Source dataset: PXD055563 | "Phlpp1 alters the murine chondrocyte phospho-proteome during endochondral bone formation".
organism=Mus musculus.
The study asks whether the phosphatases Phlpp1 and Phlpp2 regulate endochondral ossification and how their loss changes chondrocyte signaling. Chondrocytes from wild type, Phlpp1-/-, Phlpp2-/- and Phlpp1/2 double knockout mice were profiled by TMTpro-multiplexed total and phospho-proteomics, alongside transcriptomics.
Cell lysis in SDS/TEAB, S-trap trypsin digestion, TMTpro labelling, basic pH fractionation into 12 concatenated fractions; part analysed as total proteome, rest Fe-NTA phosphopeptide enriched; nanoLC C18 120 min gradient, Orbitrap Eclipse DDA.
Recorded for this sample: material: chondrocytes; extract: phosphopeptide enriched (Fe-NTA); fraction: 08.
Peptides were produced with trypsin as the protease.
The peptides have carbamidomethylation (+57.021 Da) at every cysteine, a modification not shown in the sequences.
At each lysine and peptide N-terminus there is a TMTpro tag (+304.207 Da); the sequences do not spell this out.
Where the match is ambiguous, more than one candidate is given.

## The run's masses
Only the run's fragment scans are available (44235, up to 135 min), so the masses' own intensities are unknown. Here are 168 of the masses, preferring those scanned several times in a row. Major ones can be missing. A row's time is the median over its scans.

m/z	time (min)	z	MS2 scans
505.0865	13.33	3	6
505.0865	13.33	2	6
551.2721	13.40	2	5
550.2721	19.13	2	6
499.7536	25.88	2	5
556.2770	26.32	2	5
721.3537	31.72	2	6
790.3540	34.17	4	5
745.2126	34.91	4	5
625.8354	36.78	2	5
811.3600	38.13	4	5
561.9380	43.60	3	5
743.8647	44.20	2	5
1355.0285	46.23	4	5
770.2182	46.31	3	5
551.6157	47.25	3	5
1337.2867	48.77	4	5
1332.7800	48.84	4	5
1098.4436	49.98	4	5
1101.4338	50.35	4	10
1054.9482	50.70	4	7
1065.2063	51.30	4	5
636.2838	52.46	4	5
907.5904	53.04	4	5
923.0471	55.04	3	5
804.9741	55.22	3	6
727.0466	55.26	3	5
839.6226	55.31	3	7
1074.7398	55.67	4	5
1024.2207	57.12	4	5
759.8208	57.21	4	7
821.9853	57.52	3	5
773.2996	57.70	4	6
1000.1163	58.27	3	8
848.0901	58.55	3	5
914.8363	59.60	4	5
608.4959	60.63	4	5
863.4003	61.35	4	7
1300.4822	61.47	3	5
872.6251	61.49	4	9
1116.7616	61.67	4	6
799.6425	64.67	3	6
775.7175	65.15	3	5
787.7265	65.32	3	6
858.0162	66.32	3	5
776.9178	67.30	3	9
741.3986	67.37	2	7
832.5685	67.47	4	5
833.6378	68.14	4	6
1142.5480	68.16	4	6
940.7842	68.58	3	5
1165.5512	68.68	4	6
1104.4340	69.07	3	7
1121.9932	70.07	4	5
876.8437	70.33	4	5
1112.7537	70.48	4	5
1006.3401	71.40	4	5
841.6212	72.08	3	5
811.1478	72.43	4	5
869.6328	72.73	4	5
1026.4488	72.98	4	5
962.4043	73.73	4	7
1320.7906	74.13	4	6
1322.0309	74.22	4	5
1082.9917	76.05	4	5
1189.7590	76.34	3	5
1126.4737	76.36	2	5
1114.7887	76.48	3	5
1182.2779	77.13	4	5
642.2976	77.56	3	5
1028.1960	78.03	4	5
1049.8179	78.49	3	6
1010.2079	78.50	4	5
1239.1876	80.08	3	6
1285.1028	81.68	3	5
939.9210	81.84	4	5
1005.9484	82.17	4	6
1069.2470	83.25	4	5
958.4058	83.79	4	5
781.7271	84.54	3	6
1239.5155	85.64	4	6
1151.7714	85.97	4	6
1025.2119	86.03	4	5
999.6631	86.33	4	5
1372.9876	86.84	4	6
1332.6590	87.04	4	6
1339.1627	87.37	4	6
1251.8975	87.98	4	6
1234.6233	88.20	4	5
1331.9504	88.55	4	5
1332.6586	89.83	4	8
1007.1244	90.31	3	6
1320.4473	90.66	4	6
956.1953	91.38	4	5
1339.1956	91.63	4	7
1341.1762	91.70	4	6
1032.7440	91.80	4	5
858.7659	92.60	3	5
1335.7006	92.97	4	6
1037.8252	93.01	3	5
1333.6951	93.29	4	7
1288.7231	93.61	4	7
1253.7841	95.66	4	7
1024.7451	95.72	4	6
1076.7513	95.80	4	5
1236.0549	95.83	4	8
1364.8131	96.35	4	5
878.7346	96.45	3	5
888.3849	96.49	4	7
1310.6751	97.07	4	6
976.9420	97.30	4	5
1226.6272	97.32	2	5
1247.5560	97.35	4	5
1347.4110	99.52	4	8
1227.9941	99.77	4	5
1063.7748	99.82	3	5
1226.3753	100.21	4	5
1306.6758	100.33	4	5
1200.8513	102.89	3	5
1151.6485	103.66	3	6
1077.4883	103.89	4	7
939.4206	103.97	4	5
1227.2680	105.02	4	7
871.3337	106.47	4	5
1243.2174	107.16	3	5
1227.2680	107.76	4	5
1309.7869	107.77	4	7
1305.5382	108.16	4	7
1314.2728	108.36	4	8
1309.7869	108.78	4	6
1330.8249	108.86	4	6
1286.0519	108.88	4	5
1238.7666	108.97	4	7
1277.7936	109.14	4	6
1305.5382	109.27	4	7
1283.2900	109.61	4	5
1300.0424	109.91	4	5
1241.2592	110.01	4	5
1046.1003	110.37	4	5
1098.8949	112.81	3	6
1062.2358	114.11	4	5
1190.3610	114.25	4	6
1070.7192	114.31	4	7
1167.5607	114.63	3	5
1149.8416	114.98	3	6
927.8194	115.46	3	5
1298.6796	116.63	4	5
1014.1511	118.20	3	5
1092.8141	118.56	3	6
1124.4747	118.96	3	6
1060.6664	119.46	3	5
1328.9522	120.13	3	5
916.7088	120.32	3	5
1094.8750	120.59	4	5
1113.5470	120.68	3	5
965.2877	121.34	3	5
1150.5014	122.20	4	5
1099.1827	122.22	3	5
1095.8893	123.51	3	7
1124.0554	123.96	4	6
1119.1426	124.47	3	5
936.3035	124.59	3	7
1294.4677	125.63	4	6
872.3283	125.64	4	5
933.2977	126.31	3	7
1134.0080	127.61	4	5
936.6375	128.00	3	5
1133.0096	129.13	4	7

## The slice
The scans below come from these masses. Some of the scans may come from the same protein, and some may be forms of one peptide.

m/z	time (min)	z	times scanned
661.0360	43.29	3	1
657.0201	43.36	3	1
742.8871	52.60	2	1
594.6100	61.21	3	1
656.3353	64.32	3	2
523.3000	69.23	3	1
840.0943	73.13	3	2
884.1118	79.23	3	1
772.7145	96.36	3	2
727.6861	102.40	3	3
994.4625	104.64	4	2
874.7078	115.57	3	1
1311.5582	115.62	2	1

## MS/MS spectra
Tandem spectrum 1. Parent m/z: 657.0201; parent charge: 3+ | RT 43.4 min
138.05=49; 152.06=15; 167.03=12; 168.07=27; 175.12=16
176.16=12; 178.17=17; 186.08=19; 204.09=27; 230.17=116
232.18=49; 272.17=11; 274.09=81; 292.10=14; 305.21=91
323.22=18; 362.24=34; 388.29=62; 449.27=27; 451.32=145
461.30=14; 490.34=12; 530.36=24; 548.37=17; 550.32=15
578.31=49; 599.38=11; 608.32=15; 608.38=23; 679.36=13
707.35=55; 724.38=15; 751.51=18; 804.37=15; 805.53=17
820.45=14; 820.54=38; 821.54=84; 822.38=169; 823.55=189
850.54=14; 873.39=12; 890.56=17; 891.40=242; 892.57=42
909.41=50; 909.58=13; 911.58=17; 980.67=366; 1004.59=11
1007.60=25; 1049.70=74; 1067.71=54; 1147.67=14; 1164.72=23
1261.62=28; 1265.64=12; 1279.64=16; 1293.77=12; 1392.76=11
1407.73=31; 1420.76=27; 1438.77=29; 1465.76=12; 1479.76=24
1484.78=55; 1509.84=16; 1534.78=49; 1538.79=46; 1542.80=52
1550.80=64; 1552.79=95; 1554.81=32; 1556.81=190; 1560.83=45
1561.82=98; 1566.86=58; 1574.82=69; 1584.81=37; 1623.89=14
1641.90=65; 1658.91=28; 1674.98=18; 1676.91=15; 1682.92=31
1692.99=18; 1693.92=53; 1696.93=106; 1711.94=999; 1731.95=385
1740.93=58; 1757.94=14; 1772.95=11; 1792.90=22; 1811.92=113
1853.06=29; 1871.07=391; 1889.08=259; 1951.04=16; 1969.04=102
Matched peaks: no ion series assigned
Possible peptides: no reliable match

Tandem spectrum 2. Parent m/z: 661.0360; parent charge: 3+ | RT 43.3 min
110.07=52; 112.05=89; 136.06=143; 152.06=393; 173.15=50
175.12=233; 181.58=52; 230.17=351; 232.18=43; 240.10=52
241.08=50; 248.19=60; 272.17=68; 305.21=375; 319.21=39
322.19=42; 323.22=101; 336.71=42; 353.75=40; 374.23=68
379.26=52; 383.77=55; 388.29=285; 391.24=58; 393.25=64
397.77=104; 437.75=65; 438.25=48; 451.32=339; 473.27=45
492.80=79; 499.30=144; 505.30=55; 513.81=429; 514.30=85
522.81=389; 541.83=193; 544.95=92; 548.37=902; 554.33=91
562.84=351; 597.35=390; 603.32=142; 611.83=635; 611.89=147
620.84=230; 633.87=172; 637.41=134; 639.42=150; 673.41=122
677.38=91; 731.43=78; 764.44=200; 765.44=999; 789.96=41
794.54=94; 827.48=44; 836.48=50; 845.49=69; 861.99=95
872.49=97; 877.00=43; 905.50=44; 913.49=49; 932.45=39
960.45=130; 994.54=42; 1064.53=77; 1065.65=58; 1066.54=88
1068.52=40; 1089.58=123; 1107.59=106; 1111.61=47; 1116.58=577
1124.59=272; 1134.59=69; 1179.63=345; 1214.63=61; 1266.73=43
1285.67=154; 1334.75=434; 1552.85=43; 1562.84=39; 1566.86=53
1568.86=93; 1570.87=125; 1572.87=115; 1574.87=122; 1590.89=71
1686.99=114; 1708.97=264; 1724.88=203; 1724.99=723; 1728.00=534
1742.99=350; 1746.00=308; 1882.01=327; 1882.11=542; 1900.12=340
Matched peaks:
- 451.32: y1 +K
- 548.37: y2 +P
- 794.54: b2 +GK
- 397.77: b2(2+)
- 1065.65: b5 +PSS
- 1266.73: b7 +SN
- 633.87: b7(2+)
- 731.43: y4-H3PO4
- 905.50: y6-H3PO4
- 1089.58: y8-H3PO4
- 305.21: cleaved tag
Possible peptides:
1. GKPSSSNS(+79.97)PK, good, 90%
Protein: Isoform B of Bromodomain and WD repeat-containing protein 1 (Brwd1, Q921C3-2)

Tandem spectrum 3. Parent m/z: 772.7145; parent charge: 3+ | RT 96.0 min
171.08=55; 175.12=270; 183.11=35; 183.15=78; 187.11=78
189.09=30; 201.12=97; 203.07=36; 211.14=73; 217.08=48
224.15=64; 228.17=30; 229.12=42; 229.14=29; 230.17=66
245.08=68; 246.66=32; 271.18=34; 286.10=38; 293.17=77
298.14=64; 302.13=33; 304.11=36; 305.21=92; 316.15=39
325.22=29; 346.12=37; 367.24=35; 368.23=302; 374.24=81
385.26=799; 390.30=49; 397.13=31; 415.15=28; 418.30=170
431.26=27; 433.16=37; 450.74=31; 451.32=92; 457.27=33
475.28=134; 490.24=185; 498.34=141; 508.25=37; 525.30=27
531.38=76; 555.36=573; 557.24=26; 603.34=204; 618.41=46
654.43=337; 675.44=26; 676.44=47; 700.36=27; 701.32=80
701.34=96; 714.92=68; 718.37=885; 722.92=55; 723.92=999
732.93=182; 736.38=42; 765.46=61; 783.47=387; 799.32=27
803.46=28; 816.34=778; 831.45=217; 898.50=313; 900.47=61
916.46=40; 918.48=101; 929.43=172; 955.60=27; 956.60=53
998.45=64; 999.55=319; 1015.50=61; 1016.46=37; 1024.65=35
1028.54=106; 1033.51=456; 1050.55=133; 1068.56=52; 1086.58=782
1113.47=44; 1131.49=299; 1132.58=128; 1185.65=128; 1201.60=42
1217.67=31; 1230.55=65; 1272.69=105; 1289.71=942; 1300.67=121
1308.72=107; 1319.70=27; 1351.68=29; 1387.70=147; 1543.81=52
Matched peaks:
- 175.12: y1 +R
- 385.26: y3 +PL
- 498.34: y4 +I
- 555.36: y5 +G
- 654.43: y6 +V
- 783.47: y7 +E
- 898.50: y8 +D
- 999.55: y9 +T
- 1086.58: y10 +S
- 1185.65: y11 +V
- 1300.67: y12 +D
- 1387.70: y13 +S
- 701.32: b3 +S(+79.97)TQ
- 816.34: b4 +D
- 929.43: b5 +L
- 1016.46: b6 +S
- 1131.49: b7 +D
- 1230.55: b8 +V
- 271.18: y2-NH3
- 367.24: y3-H2O
- 368.23: y3-NH3
- 765.46: y7-H2O
- 1068.56: y10-H2O
- 475.28: b2-H3PO4
- 603.34: b3-H3PO4
- 718.37: b4-H3PO4
- 799.32: b4-NH3
- 831.45: b5-H3PO4
- 918.48: b6-H3PO4
- 998.45: b6-H2O
- 1033.51: b7-H3PO4
- 1113.47: b7-H2O
- 1132.58: b8-H3PO4
- 171.08: internal ST-H2O
- 183.11: internal LS-H2O
- 183.15: internal IP-CO
- 187.11: internal VS
- 189.09: internal ST
- 201.12: internal LS
- 203.07: internal SD
- 211.14: internal IP
- 217.08: internal TD
- 229.12: internal DL
- 245.08: internal DE
- 286.10: internal STD-H2O
- 298.14: internal DLS-H2O
- 302.13: internal SDV
- 304.11: internal STD
- 316.15: internal DLS
- 346.12: internal TDE
- 433.16: internal STDE
- 305.21: cleaved tag
Possible peptides:
1. S(+79.97)TQDLSDVSTDEVGIPLR, fair, 70%
2. ST(+79.97)QDLSDVSTDEVGIPLR, speculative, 25%
Too few site-determining ions to place the modification firmly.
Protein: C-Cbl associated protein (Sorbs1, A0A1L7NR63)

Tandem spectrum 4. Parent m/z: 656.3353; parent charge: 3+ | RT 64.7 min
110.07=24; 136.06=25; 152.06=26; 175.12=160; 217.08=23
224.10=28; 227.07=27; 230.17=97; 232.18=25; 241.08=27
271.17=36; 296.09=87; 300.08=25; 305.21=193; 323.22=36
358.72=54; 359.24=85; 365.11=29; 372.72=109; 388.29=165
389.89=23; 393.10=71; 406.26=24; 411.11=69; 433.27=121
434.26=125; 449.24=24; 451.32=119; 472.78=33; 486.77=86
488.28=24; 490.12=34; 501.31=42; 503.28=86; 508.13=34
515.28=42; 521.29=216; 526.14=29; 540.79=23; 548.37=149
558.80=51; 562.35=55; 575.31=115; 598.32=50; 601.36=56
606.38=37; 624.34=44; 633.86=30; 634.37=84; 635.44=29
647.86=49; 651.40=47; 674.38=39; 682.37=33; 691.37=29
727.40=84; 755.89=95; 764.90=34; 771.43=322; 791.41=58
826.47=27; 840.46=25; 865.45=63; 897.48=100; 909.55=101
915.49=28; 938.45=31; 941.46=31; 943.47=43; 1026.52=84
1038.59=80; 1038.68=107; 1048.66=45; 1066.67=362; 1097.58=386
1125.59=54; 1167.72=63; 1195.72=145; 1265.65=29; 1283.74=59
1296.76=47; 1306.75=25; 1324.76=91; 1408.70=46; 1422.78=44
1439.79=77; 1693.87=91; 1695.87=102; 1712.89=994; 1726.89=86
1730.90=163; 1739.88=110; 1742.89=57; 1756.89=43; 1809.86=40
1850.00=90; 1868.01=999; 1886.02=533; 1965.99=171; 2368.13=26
Matched peaks:
- 175.12: y1 +R
- 359.24: y3 +AL
- 488.28: y4 +E
- 575.31: y5 +S
- 674.38: y6 +V
- 771.43: y7 +P
- 372.72: b4(2+)
- 486.77: b6(2+) +VE
- 515.28: b7(2+) +G
- 271.17: y2-NH3
- 840.46: y8-H3PO4
- 897.48: y9-H3PO4
- 449.24: y9-H3PO4(2+)
- 1026.52: y10-H3PO4
- 1125.59: y11-H3PO4
- 1408.70: y14-H3PO4
- 501.31: b2-NH3
- 727.40: b4-NH3
- 826.47: b5-NH3
- 598.32: b9-H3PO4(2+)
- 647.86: b10-H3PO4(2+)
- 691.37: b11-H3PO4(2+)
- 755.89: b12-H3PO4(2+)
- 791.41: b13-H3PO4(2+)
- 305.21: cleaved tag
Possible peptides:
1. RGPEVEGS(+79.97)PVSEALR, firm, 99%
Protein: Isoform B of Bromodomain and WD repeat-containing protein 1 (Brwd1, Q921C3-2) (or a close relative)

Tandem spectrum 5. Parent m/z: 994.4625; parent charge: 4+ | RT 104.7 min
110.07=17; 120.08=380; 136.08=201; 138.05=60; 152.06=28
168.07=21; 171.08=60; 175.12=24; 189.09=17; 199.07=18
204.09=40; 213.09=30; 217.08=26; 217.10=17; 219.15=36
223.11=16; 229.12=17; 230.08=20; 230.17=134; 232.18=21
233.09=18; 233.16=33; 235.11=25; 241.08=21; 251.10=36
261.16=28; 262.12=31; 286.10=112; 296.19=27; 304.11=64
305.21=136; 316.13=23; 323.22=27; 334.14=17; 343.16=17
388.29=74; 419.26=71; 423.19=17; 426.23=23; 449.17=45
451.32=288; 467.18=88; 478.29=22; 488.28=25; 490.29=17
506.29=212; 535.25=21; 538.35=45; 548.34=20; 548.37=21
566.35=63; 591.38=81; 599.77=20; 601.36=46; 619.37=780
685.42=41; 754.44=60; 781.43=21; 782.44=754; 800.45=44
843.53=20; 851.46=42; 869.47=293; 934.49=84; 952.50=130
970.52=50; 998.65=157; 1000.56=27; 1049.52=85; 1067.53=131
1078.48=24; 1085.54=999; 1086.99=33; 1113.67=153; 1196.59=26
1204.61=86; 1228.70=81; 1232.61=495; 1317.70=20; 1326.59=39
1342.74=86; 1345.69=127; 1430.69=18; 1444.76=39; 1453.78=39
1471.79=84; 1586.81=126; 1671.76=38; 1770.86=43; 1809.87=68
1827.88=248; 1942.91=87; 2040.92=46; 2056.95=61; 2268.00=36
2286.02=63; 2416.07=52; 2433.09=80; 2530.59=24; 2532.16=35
Matched peaks:
- 451.32: y1 +K
- 566.35: y2 +D
- 998.65: y3 +K
- 1113.67: y4 +D
- 1228.70: y5 +D
- 1342.74: y6 +N
- 1471.79: y7 +E
- 1586.81: y8 +D
- 419.26: b1 +N
- 506.29: b2 +S
- 619.37: b3 +L
- 782.44: b4 +Y
- 869.47: b5 +S
- 970.52: b6 +T
- 1085.54: b7 +D
- 1232.61: b8 +F
- 1345.69: b9 +I
- 1444.76: b10 +V
- 548.34: y2-H2O
- 1453.78: y7-H2O
- 1770.86: y10-H3PO4
- 1827.88: y11-H3PO4
- 1942.91: y12-H3PO4
- 2056.95: y13-H3PO4
- 2286.02: y15-H3PO4
- 2433.09: y16-H3PO4
- 2532.16: y17-H3PO4
- 488.28: b2-H2O
- 601.36: b3-H2O
- 851.46: b5-H2O
- 952.50: b6-H2O
- 1067.53: b7-H2O
- 478.29: a2
- 591.38: a3
- 754.44: a4
- 1204.61: a8
- 1317.70: a9
- 171.08: internal ST-H2O
- 189.09: internal ST
- 199.07: internal TD-H2O
- 217.08: internal TD
- 223.11: internal YS-CO
- 230.08: internal ND
- 233.09: internal YS-H2O
- 233.16: internal FI-CO
- 251.10: internal YS
- 261.16: internal FI
- 262.12: internal FN
- 286.10: internal STD-H2O
- 304.11: internal STD
- 467.18: internal YSTD
- 120.08: imm F
- 136.08: imm Y
- 305.21: cleaved tag
Possible peptides:
1. NSLYSTDFIVFNDNDGS(+79.97)DDENDDKDK, firm, 99%
Protein: Zinc finger protein 292 (Zfp292, Q9Z2U2)

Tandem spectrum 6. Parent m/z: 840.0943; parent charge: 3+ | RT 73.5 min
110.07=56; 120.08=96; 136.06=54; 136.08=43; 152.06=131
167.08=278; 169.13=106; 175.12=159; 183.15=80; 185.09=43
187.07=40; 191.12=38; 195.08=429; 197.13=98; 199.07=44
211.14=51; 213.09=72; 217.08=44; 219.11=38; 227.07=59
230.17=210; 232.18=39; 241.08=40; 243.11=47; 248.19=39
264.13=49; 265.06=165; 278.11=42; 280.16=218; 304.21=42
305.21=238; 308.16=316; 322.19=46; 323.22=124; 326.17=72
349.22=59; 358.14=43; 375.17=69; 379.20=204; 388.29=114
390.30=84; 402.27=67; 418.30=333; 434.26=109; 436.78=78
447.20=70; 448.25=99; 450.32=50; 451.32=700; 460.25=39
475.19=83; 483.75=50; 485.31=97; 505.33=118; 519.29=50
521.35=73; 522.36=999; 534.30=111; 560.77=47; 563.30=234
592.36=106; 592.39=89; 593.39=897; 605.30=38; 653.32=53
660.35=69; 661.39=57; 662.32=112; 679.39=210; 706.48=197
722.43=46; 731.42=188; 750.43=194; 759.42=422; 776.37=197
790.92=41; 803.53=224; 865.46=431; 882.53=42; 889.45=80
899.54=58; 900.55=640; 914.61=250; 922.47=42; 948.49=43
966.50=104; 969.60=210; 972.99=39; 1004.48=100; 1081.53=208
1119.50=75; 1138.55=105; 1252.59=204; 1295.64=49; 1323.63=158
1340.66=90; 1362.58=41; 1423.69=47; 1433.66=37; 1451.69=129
Matched peaks:
- 451.32: y1 +K
- 522.36: y2 +A
- 593.39: y3 +A
- 706.48: y4 +L
- 803.53: y5 +P
- 402.27: y5(2+)
- 534.30: y7(2+) +PS(+79.97)
- 418.30: b1 +L
- 505.33: b2 +S
- 592.36: b3 +S
- 679.39: b4 +S
- 750.43: b5 +A
- 865.46: b6 +D
- 966.50: b7 +T
- 1081.53: b8 +N(+0.98)
- 1138.55: b9 +G
- 1252.59: b10 +N
- 1323.63: b11 +A
- 1451.69: b12 +Q
- 436.78: y6-H3PO4(2+)
- 969.60: y7-H3PO4
- 485.31: y7-H3PO4(2+)
- 661.39: b4-H2O
- 948.49: b7-H2O
- 390.30: a1
- 722.43: a5
- 1295.64: a11
- 1423.69: a12
- 183.15: internal PL-CO
- 187.07: internal AD
- 199.07: internal DT-H2O
- 211.14: internal PL
- 217.08: internal DT
- 243.11: internal GNA
- 265.06: internal PS(+79.97)
- 358.14: internal N(+0.98)GNA
- 475.19: internal PS(+79.97)PL
- 305.21: cleaved tag
Possible peptides:
1. LSSSADTN(+0.98)GNAQPS(+79.97)PLAAK, good, 90%
Protein: C-Cbl associated protein (Sorbs1, A0A1L7NR63)

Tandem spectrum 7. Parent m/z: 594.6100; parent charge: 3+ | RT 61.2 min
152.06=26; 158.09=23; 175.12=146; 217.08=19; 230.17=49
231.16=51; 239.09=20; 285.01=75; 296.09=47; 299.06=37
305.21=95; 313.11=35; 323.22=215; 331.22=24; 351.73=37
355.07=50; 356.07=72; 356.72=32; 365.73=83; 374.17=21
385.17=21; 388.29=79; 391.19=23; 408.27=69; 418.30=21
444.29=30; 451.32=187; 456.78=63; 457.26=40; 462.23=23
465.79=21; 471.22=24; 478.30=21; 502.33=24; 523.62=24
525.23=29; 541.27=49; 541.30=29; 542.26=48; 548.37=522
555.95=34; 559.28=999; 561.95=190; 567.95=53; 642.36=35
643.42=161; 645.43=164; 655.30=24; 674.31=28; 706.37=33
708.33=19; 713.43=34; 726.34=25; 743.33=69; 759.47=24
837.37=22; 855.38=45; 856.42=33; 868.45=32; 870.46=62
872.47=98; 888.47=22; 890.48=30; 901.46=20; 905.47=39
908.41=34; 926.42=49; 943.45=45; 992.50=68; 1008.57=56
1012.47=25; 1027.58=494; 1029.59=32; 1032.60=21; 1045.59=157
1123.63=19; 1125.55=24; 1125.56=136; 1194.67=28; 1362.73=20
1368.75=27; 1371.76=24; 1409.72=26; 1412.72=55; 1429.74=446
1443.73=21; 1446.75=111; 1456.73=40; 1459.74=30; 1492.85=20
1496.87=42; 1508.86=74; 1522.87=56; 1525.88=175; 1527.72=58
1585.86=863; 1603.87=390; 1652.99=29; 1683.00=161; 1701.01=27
Matched peaks:
- 175.12: y1 +R
- 391.19: y3 +SE
- 462.23: y4 +A
- 559.28: y5 +P
- 674.31: y6 +D
- 231.16: b1(2+) +R
- 158.09: y1-NH3
- 374.17: y3-NH3
- 541.27: y5-H2O
- 542.26: y5-NH3
- 743.33: y7-H3PO4
- 856.42: y8-H3PO4
- 943.45: y9-H3PO4
- 643.42: b3-H3PO4
- 365.73: b4-H3PO4(2+)
- 1125.56: b7-H3PO4
- 561.95: precursor-H3PO4(3+)
- 385.17: internal PASE
- 305.21: cleaved tag
Possible peptides:
1. RLS(+79.97)SLS(+79.97)DPASER, fair, 75%
2. RLSS(+79.97)LS(+79.97)DPASER, speculative, 20%
Too few site-determining ions to place the modification firmly.
Protein: C-Cbl associated protein (Sorbs1, A0A1L7NR63)

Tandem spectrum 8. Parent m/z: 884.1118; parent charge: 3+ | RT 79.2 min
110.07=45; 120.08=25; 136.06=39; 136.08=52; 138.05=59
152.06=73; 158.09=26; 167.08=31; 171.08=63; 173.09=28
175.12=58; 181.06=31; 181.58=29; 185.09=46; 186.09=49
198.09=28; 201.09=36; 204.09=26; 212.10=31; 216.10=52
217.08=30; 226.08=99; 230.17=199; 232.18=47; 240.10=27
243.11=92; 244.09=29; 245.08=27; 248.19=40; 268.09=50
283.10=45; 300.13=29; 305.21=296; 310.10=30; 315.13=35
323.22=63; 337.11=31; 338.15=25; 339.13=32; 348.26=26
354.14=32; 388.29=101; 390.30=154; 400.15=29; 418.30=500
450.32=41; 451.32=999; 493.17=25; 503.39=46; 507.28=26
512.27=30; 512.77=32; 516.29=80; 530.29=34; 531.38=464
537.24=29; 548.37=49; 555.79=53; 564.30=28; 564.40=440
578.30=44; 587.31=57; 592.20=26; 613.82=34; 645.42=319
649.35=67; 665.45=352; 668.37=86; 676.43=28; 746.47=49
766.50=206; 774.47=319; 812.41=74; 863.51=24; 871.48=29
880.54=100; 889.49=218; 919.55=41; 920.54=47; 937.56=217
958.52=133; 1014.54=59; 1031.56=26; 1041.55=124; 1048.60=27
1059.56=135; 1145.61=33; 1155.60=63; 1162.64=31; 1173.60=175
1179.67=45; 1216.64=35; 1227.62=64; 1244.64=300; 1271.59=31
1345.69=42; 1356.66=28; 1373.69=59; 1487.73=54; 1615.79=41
Matched peaks:
- 451.32: y1 +K
- 564.40: y2 +L
- 665.45: y3 +T
- 766.50: y4 +T
- 880.54: y5 +N
- 937.56: y6 +G
- 1179.67: y8 +NQ
- 418.30: b1 +L
- 531.38: b2 +I
- 645.42: b3 +N
- 774.47: b4 +E
- 889.49: b5 +D
- 1271.59: b8 +S(+79.97)TN
- 863.51: y5-NH3
- 919.55: y6-H2O
- 920.54: y6-NH3
- 1048.60: y7-NH3
- 1162.64: y8-NH3
- 871.48: b5-H2O
- 958.52: b6-H3PO4
- 1059.56: b7-H3PO4
- 1173.60: b8-H3PO4
- 1244.64: b9-H3PO4
- 1373.69: b10-H3PO4
- 1487.73: b11-H3PO4
- 1615.79: b12-H3PO4
- 390.30: a1
- 503.39: a2
- 746.47: a4
- 158.09: internal NA-CO
- 173.09: internal AE-CO
- 186.09: internal NA
- 198.09: internal TN-H2O
- 201.09: internal AE
- 216.10: internal TN
- 217.08: internal ED-CO
- 226.08: internal NE-H2O
- 243.11: internal NQ
- 244.09: internal NE
- 245.08: internal ED
- 300.13: internal NQG
- 315.13: internal NAE
- 305.21: cleaved tag
Possible peptides:
1. LINEDS(+79.97)TNAENQGNTTLK, good, 90%
2. LINEDST(+79.97)NAENQGNTTLK, speculative, 10%
Too few site-determining ions to place the modification firmly.
Protein: Zinc finger protein 292 (Zfp292, Q9Z2U2)

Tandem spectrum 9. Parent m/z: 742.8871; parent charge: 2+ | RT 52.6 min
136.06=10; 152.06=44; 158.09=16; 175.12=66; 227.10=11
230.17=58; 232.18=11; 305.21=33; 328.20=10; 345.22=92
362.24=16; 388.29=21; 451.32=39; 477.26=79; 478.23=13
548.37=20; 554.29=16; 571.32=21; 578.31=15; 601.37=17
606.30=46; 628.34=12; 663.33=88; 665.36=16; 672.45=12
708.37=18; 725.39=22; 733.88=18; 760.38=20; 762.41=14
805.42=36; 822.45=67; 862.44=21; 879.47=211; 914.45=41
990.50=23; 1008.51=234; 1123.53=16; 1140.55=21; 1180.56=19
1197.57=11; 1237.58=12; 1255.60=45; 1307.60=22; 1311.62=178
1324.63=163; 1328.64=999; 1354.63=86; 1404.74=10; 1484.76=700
Matched peaks:
- 175.12: y1 +R
- 345.22: y3 +GL
- 571.32: y5 +PE
- 628.34: y6 +G
- 725.39: y7 +P
- 822.45: y8 +P
- 879.47: y9 +G
- 1008.51: y10 +E
- 1123.53: y11 +D
- 362.24: b1 +G
- 477.26: b2 +D
- 606.30: b3 +E
- 663.33: b4 +G
- 760.38: b5 +P
- 914.45: b7 +PG
- 1140.55: b9 +PE
- 1197.57: b10 +G
- 158.09: y1-NH3
- 328.20: y3-NH3
- 554.29: y5-NH3
- 708.37: y7-NH3
- 805.42: y8-NH3
- 862.44: y9-NH3
- 990.50: y10-H2O
- 578.31: a3
- 733.88: precursor-H2O(2+)
- 1484.76: precursor
- 478.23: internal PPGPE
- 305.21: cleaved tag
Possible peptides:
1. GDEGPPGPEGLR, firm, 99%
Protein: Collagen alpha-1(VI) chain (Col6a1, Q04857)

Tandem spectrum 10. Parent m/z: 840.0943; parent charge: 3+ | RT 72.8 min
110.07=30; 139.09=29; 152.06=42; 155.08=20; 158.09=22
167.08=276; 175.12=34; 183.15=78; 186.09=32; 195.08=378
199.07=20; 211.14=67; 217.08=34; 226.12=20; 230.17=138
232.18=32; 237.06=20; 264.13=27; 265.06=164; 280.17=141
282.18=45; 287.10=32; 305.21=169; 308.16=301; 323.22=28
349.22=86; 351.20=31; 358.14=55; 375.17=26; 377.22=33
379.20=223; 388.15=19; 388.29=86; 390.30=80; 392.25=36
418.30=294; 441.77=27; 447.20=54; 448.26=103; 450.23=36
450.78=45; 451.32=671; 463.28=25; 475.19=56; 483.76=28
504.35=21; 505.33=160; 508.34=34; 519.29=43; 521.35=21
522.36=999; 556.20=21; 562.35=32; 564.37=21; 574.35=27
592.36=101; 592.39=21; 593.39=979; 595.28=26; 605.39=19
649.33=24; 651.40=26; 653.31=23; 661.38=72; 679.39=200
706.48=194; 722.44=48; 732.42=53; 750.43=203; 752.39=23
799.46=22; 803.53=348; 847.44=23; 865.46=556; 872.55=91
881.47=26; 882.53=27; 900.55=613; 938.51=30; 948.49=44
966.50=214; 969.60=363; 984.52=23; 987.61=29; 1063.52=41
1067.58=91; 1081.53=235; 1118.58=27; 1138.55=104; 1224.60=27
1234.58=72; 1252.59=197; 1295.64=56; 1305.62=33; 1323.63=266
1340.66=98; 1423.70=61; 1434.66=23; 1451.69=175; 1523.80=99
The same precursor as scan 6. Recurring here: scan 6's b10, b11, b12, y1, y2, y3, y4 and y5.
Matched peaks:
- 451.32: y1 +K
- 522.36: y2 +A
- 593.39: y3 +A
- 706.48: y4 +L
- 803.53: y5 +P
- 1067.58: y7 +PS(+79.97)
- 418.30: b1 +L
- 505.33: b2 +S
- 592.36: b3 +S
- 679.39: b4 +S
- 750.43: b5 +A
- 865.46: b6 +D
- 966.50: b7 +T
- 1081.53: b8 +N(+0.98)
- 1138.55: b9 +G
- 1252.59: b10 +N
- 1323.63: b11 +A
- 1451.69: b12 +Q
- 504.35: y2-H2O
- 872.55: y6-H3PO4
- 969.60: y7-H3PO4
- 574.35: b3-H2O
- 661.38: b4-H2O
- 732.42: b5-H2O
- 847.44: b6-H2O
- 948.49: b7-H2O
- 1063.52: b8-H2O
- 1234.58: b10-H2O
- 1305.62: b11-H2O
- 1434.66: b12-NH3
- 390.30: a1
- 564.37: a3
- 651.40: a4
- 722.44: a5
- 938.51: a7
- 1224.60: a10
- 1295.64: a11
- 1423.70: a12
- 158.09: internal NA-CO
- 183.15: internal PL-CO
- 186.09: internal NA
- 199.07: internal DT-H2O
- 211.14: internal PL
- 217.08: internal DT
- 226.12: internal QP
- 237.06: internal PS(+79.97)-CO
- 265.06: internal PS(+79.97)
- 282.18: internal PLA
- 287.10: internal N(+0.98)GN
- 358.14: internal N(+0.98)GNA
- 388.15: internal TN(+0.98)GN
- 475.19: internal PS(+79.97)PL
- 305.21: cleaved tag
Possible peptides:
1. LSSSADTN(+0.98)GNAQPS(+79.97)PLAAK, good, 90%
Protein: C-Cbl associated protein (Sorbs1, A0A1L7NR63)

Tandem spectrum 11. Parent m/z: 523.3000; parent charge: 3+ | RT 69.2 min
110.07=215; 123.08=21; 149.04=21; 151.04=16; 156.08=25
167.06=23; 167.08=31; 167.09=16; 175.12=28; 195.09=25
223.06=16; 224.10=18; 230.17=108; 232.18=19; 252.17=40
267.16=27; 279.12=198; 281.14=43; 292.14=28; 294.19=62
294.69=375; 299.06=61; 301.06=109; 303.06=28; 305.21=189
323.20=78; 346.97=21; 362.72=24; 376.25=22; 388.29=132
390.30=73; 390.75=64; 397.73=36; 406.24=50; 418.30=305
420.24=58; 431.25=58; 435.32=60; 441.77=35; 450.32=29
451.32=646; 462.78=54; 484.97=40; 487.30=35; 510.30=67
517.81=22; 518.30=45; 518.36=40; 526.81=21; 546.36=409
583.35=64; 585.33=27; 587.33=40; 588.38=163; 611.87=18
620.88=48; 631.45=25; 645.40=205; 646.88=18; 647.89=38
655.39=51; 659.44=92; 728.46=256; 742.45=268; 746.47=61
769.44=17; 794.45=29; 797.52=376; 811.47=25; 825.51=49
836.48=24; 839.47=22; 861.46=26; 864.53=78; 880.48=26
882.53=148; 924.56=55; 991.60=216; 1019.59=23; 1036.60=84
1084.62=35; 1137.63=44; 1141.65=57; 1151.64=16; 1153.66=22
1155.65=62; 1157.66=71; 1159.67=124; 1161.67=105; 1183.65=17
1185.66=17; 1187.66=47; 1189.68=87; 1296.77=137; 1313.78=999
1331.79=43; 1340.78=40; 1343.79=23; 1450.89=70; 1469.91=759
Matched peaks:
- 451.32: y1 +K
- 588.38: y2 +H
- 294.69: y2(2+)
- 645.40: y3 +G
- 323.20: y3(2+)
- 742.45: y4 +P
- 418.30: b1 +L
- 546.36: b2 +Q
- 659.44: b3 +L
- 811.47: y5-H3PO4
- 406.24: y5-H3PO4(2+)
- 924.56: y6-H3PO4
- 462.78: y6-H3PO4(2+)
- 526.81: y7-H3PO4(2+)
- 728.46: b4-H3PO4
- 825.51: b5-H3PO4
- 882.53: b6-H3PO4
- 1019.59: b7-H3PO4
- 510.30: b7-H3PO4(2+)
- 390.30: a1
- 518.36: a2
- 631.45: a3
- 292.14: internal PGH
- 110.07: imm H
- 305.21: cleaved tag
Possible peptides:
1. LQLS(+79.97)PGHK, firm, 99%
Protein: Neutrophil cytosol factor 2 (Ncf2, O70145)

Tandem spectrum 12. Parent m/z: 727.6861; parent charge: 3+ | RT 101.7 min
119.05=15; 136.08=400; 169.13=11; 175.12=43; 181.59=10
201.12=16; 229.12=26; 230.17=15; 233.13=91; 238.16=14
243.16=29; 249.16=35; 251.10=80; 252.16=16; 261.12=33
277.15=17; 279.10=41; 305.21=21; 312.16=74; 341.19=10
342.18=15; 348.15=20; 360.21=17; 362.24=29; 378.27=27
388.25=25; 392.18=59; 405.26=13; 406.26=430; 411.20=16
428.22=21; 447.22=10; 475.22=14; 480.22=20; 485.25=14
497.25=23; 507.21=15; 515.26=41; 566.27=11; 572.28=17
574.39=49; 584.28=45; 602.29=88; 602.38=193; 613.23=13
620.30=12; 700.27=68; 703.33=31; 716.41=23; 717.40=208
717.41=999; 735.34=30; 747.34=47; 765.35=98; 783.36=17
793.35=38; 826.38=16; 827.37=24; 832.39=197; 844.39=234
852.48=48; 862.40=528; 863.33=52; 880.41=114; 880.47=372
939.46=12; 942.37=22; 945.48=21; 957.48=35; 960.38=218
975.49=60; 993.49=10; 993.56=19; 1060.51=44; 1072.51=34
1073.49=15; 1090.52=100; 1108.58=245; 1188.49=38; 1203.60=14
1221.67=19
Matched peaks:
- 175.12: y1 +R
- 613.23: y5
- 700.27: y6 +S
- 863.33: y7 +Y
- 960.38: y8 +P
- 1188.49: y10 +DL
- 406.26: b1 +T
- 602.38: b3 +PV
- 717.41: b4 +D
- 880.47: b5 +Y
- 993.56: b6 +I
- 1108.58: b7 +D
- 1221.67: b8 +L
- 341.19: y3-H2O
- 342.18: y3-NH3
- 428.22: y4-H3PO4
- 515.26: y5-H3PO4
- 602.29: y6-H3PO4
- 765.35: y7-H3PO4
- 862.40: y8-H3PO4
- 942.37: y8-H2O
- 975.49: y9-H3PO4
- 1090.52: y10-H3PO4
- 1203.60: y11-H3PO4
- 378.27: a1
- 574.39: a3
- 852.48: a5
- 201.12: internal ID-CO
- 229.12: internal ID
- 233.13: internal PY-CO
- 249.16: internal YI-CO
- 251.10: internal YS
- 261.12: internal PY
- 277.15: internal YI
- 279.10: internal DY
- 312.16: internal PVD
- 348.15: internal PYS
- 392.18: internal DYI
- 475.22: internal PVDY
- 507.21: internal DYID
- 703.33: internal PVDYID
- 136.08: imm Y
- 305.21: cleaved tag
Possible peptides:
1. TPVDYIDLPYSSS(+79.97)PSR, good, 85%
2. TPVDYIDLPYSSSPS(+79.97)R, speculative, 10%
3. TPVDYIDLPYSS(+79.97)SPSR, speculative, 5%
Too few site-determining ions to place the modification firmly.
Protein: C-Cbl associated protein (Sorbs1, A0A1L7NR63)

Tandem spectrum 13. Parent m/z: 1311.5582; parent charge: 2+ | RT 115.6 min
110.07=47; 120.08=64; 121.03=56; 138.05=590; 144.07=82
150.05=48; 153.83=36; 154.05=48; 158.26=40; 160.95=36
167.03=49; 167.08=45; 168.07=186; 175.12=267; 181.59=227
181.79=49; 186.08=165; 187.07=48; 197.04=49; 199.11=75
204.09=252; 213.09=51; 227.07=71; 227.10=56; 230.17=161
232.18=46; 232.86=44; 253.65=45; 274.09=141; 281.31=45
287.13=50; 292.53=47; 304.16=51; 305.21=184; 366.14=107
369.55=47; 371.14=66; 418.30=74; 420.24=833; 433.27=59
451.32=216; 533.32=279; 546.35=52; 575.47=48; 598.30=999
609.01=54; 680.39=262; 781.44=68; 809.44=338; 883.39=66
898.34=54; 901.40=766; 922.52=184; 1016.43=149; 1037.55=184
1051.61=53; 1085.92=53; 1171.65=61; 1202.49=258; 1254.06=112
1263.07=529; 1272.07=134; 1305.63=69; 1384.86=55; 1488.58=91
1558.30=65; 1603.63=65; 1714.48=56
Matched peaks:
- 175.12: y1 +R
- 304.16: y2 +E
- 598.30: y4 +FF
- 901.40: y7 +STD
- 1016.43: y8 +D
- 1202.49: y10 +GE
- 420.24: b1 +D
- 533.32: b2 +L
- 680.39: b3 +F
- 809.44: b4 +E
- 922.52: b5 +L
- 1037.55: b6 +D
- 287.13: y2-NH3
- 883.39: y7-H2O
- 898.34: y15-H2O(2+)
- 781.44: a4
- 187.07: internal EG
- 120.08: imm F
- 305.21: cleaved tag
Possible peptides:
1. DLFELDS(+79.97)SEGEDSTDFFER, fair, 65%
2. DLFELDSS(+79.97)EGEDSTDFFER, speculative, 35%
Too few site-determining ions to place the modification firmly.
Protein: Nucleolar complex protein 2 homolog (Noc2l, Q9WV70)

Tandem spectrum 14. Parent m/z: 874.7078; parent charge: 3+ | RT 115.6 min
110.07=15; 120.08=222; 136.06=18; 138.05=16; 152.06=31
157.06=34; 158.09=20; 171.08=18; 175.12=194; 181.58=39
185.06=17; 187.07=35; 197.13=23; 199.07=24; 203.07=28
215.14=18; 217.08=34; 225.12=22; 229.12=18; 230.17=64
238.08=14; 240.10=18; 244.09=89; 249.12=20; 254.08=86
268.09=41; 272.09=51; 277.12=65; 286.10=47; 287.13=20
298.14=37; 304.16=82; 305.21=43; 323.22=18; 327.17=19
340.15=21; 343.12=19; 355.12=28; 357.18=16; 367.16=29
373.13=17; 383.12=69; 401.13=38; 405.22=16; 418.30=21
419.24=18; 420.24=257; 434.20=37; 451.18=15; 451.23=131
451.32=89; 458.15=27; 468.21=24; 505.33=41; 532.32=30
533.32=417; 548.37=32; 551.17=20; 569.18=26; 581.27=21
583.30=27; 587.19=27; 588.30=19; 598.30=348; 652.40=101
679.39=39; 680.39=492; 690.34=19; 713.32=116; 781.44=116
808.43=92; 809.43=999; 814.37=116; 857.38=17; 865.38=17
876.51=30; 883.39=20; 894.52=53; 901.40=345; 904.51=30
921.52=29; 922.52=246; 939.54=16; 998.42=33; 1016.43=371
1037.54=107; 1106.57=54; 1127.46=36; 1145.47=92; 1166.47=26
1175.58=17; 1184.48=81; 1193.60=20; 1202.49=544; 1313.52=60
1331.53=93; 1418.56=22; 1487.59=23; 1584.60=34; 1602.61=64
Matched peaks:
- 175.12: y1 +R
- 304.16: y2 +E
- 451.23: y3 +F
- 598.30: y4 +F
- 713.32: y5 +D
- 814.37: y6 +T
- 901.40: y7 +S
- 1016.43: y8 +D
- 1145.47: y9 +E
- 1202.49: y10 +G
- 1331.53: y11 +E
- 1418.56: y12 +S
- 420.24: b1 +D
- 533.32: b2 +L
- 680.39: b3 +F
- 809.43: b4 +E
- 922.52: b5 +L
- 1037.54: b6 +D
- 158.09: y1-NH3
- 287.13: y2-NH3
- 434.20: y3-NH3
- 581.27: y4-NH3
- 883.39: y7-H2O
- 998.42: y8-H2O
- 1127.46: y9-H2O
- 1184.48: y10-H2O
- 1313.52: y11-H2O
- 1487.59: y13-H3PO4
- 1602.61: y14-H3PO4
- 904.51: b5-H2O
- 1106.57: b7-H3PO4
- 1193.60: b8-H3PO4
- 505.33: a2
- 652.40: a3
- 781.44: a4
- 894.52: a5
- 185.06: internal DS-H2O
- 187.07: internal EG
- 199.07: internal SE-H2O
- 203.07: internal DS
- 217.08: internal SE
- 229.12: internal LD
- 249.12: internal FE-CO
- 277.12: internal FE
- 451.18: internal STDF
- 120.08: imm F
- 305.21: cleaved tag
Possible peptides:
1. DLFELDS(+79.97)SEGEDSTDFFER, good, 95%
Protein: Nucleolar complex protein 2 homolog (Noc2l, Q9WV70)

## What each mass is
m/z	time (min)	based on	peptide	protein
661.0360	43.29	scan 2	GKPSSSNS(+79.97)PK	Brwd1
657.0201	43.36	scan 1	no label	-
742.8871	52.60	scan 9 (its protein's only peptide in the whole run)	GDEGPPGPEGLR	Col6a1 (rests on one peptide)
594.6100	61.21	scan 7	RLS(+79.97)SLS(+79.97)DPASER (site uncertain)	Sorbs1
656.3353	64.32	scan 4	RGPEVEGS(+79.97)PVSEALR	Brwd1 (or a close relative)
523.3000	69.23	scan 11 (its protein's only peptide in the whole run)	LQLS(+79.97)PGHK	Ncf2 (rests on one peptide)
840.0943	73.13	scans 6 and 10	LSSSADTN(+0.98)GNAQPS(+79.97)PLAAK	Sorbs1
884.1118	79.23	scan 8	LINEDS(+79.97)TNAENQGNTTLK (site uncertain)	Zfp292
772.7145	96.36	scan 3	S(+79.97)TQDLSDVSTDEVGIPLR (site uncertain)	Sorbs1
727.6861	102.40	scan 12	TPVDYIDLPYSSS(+79.97)PSR (site uncertain)	Sorbs1
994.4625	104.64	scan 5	NSLYSTDFIVFNDNDGS(+79.97)DDENDDKDK	Zfp292
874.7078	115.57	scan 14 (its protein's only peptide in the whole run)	DLFELDS(+79.97)SEGEDSTDFFER	Noc2l (rests on one peptide)
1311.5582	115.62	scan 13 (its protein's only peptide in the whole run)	DLFELDS(+79.97)SEGEDSTDFFER (site uncertain)	Noc2l (rests on one peptide)

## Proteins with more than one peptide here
- Scans 2 and 4: 2 peptides of Isoform B of Bromodomain and WD repeat-containing protein 1 (Brwd1, Q921C3-2). These scans cover residues 1823-1837 and 2179-2188 of its 2259 residues. 1 of the peptides could also come from a close relative.
- Scans 3, 6, 7, 10 and 12: 4 peptides of C-Cbl associated protein (Sorbs1, A0A1L7NR63). These scans cover residues 74-92, 159-170, 205-222 and 639-654 of its 760 residues.
- Scans 5 and 8: 2 peptides of Zinc finger protein 292 (Zfp292, Q9Z2U2). These scans cover residues 638-663 and 2467-2484 of its 2698 residues.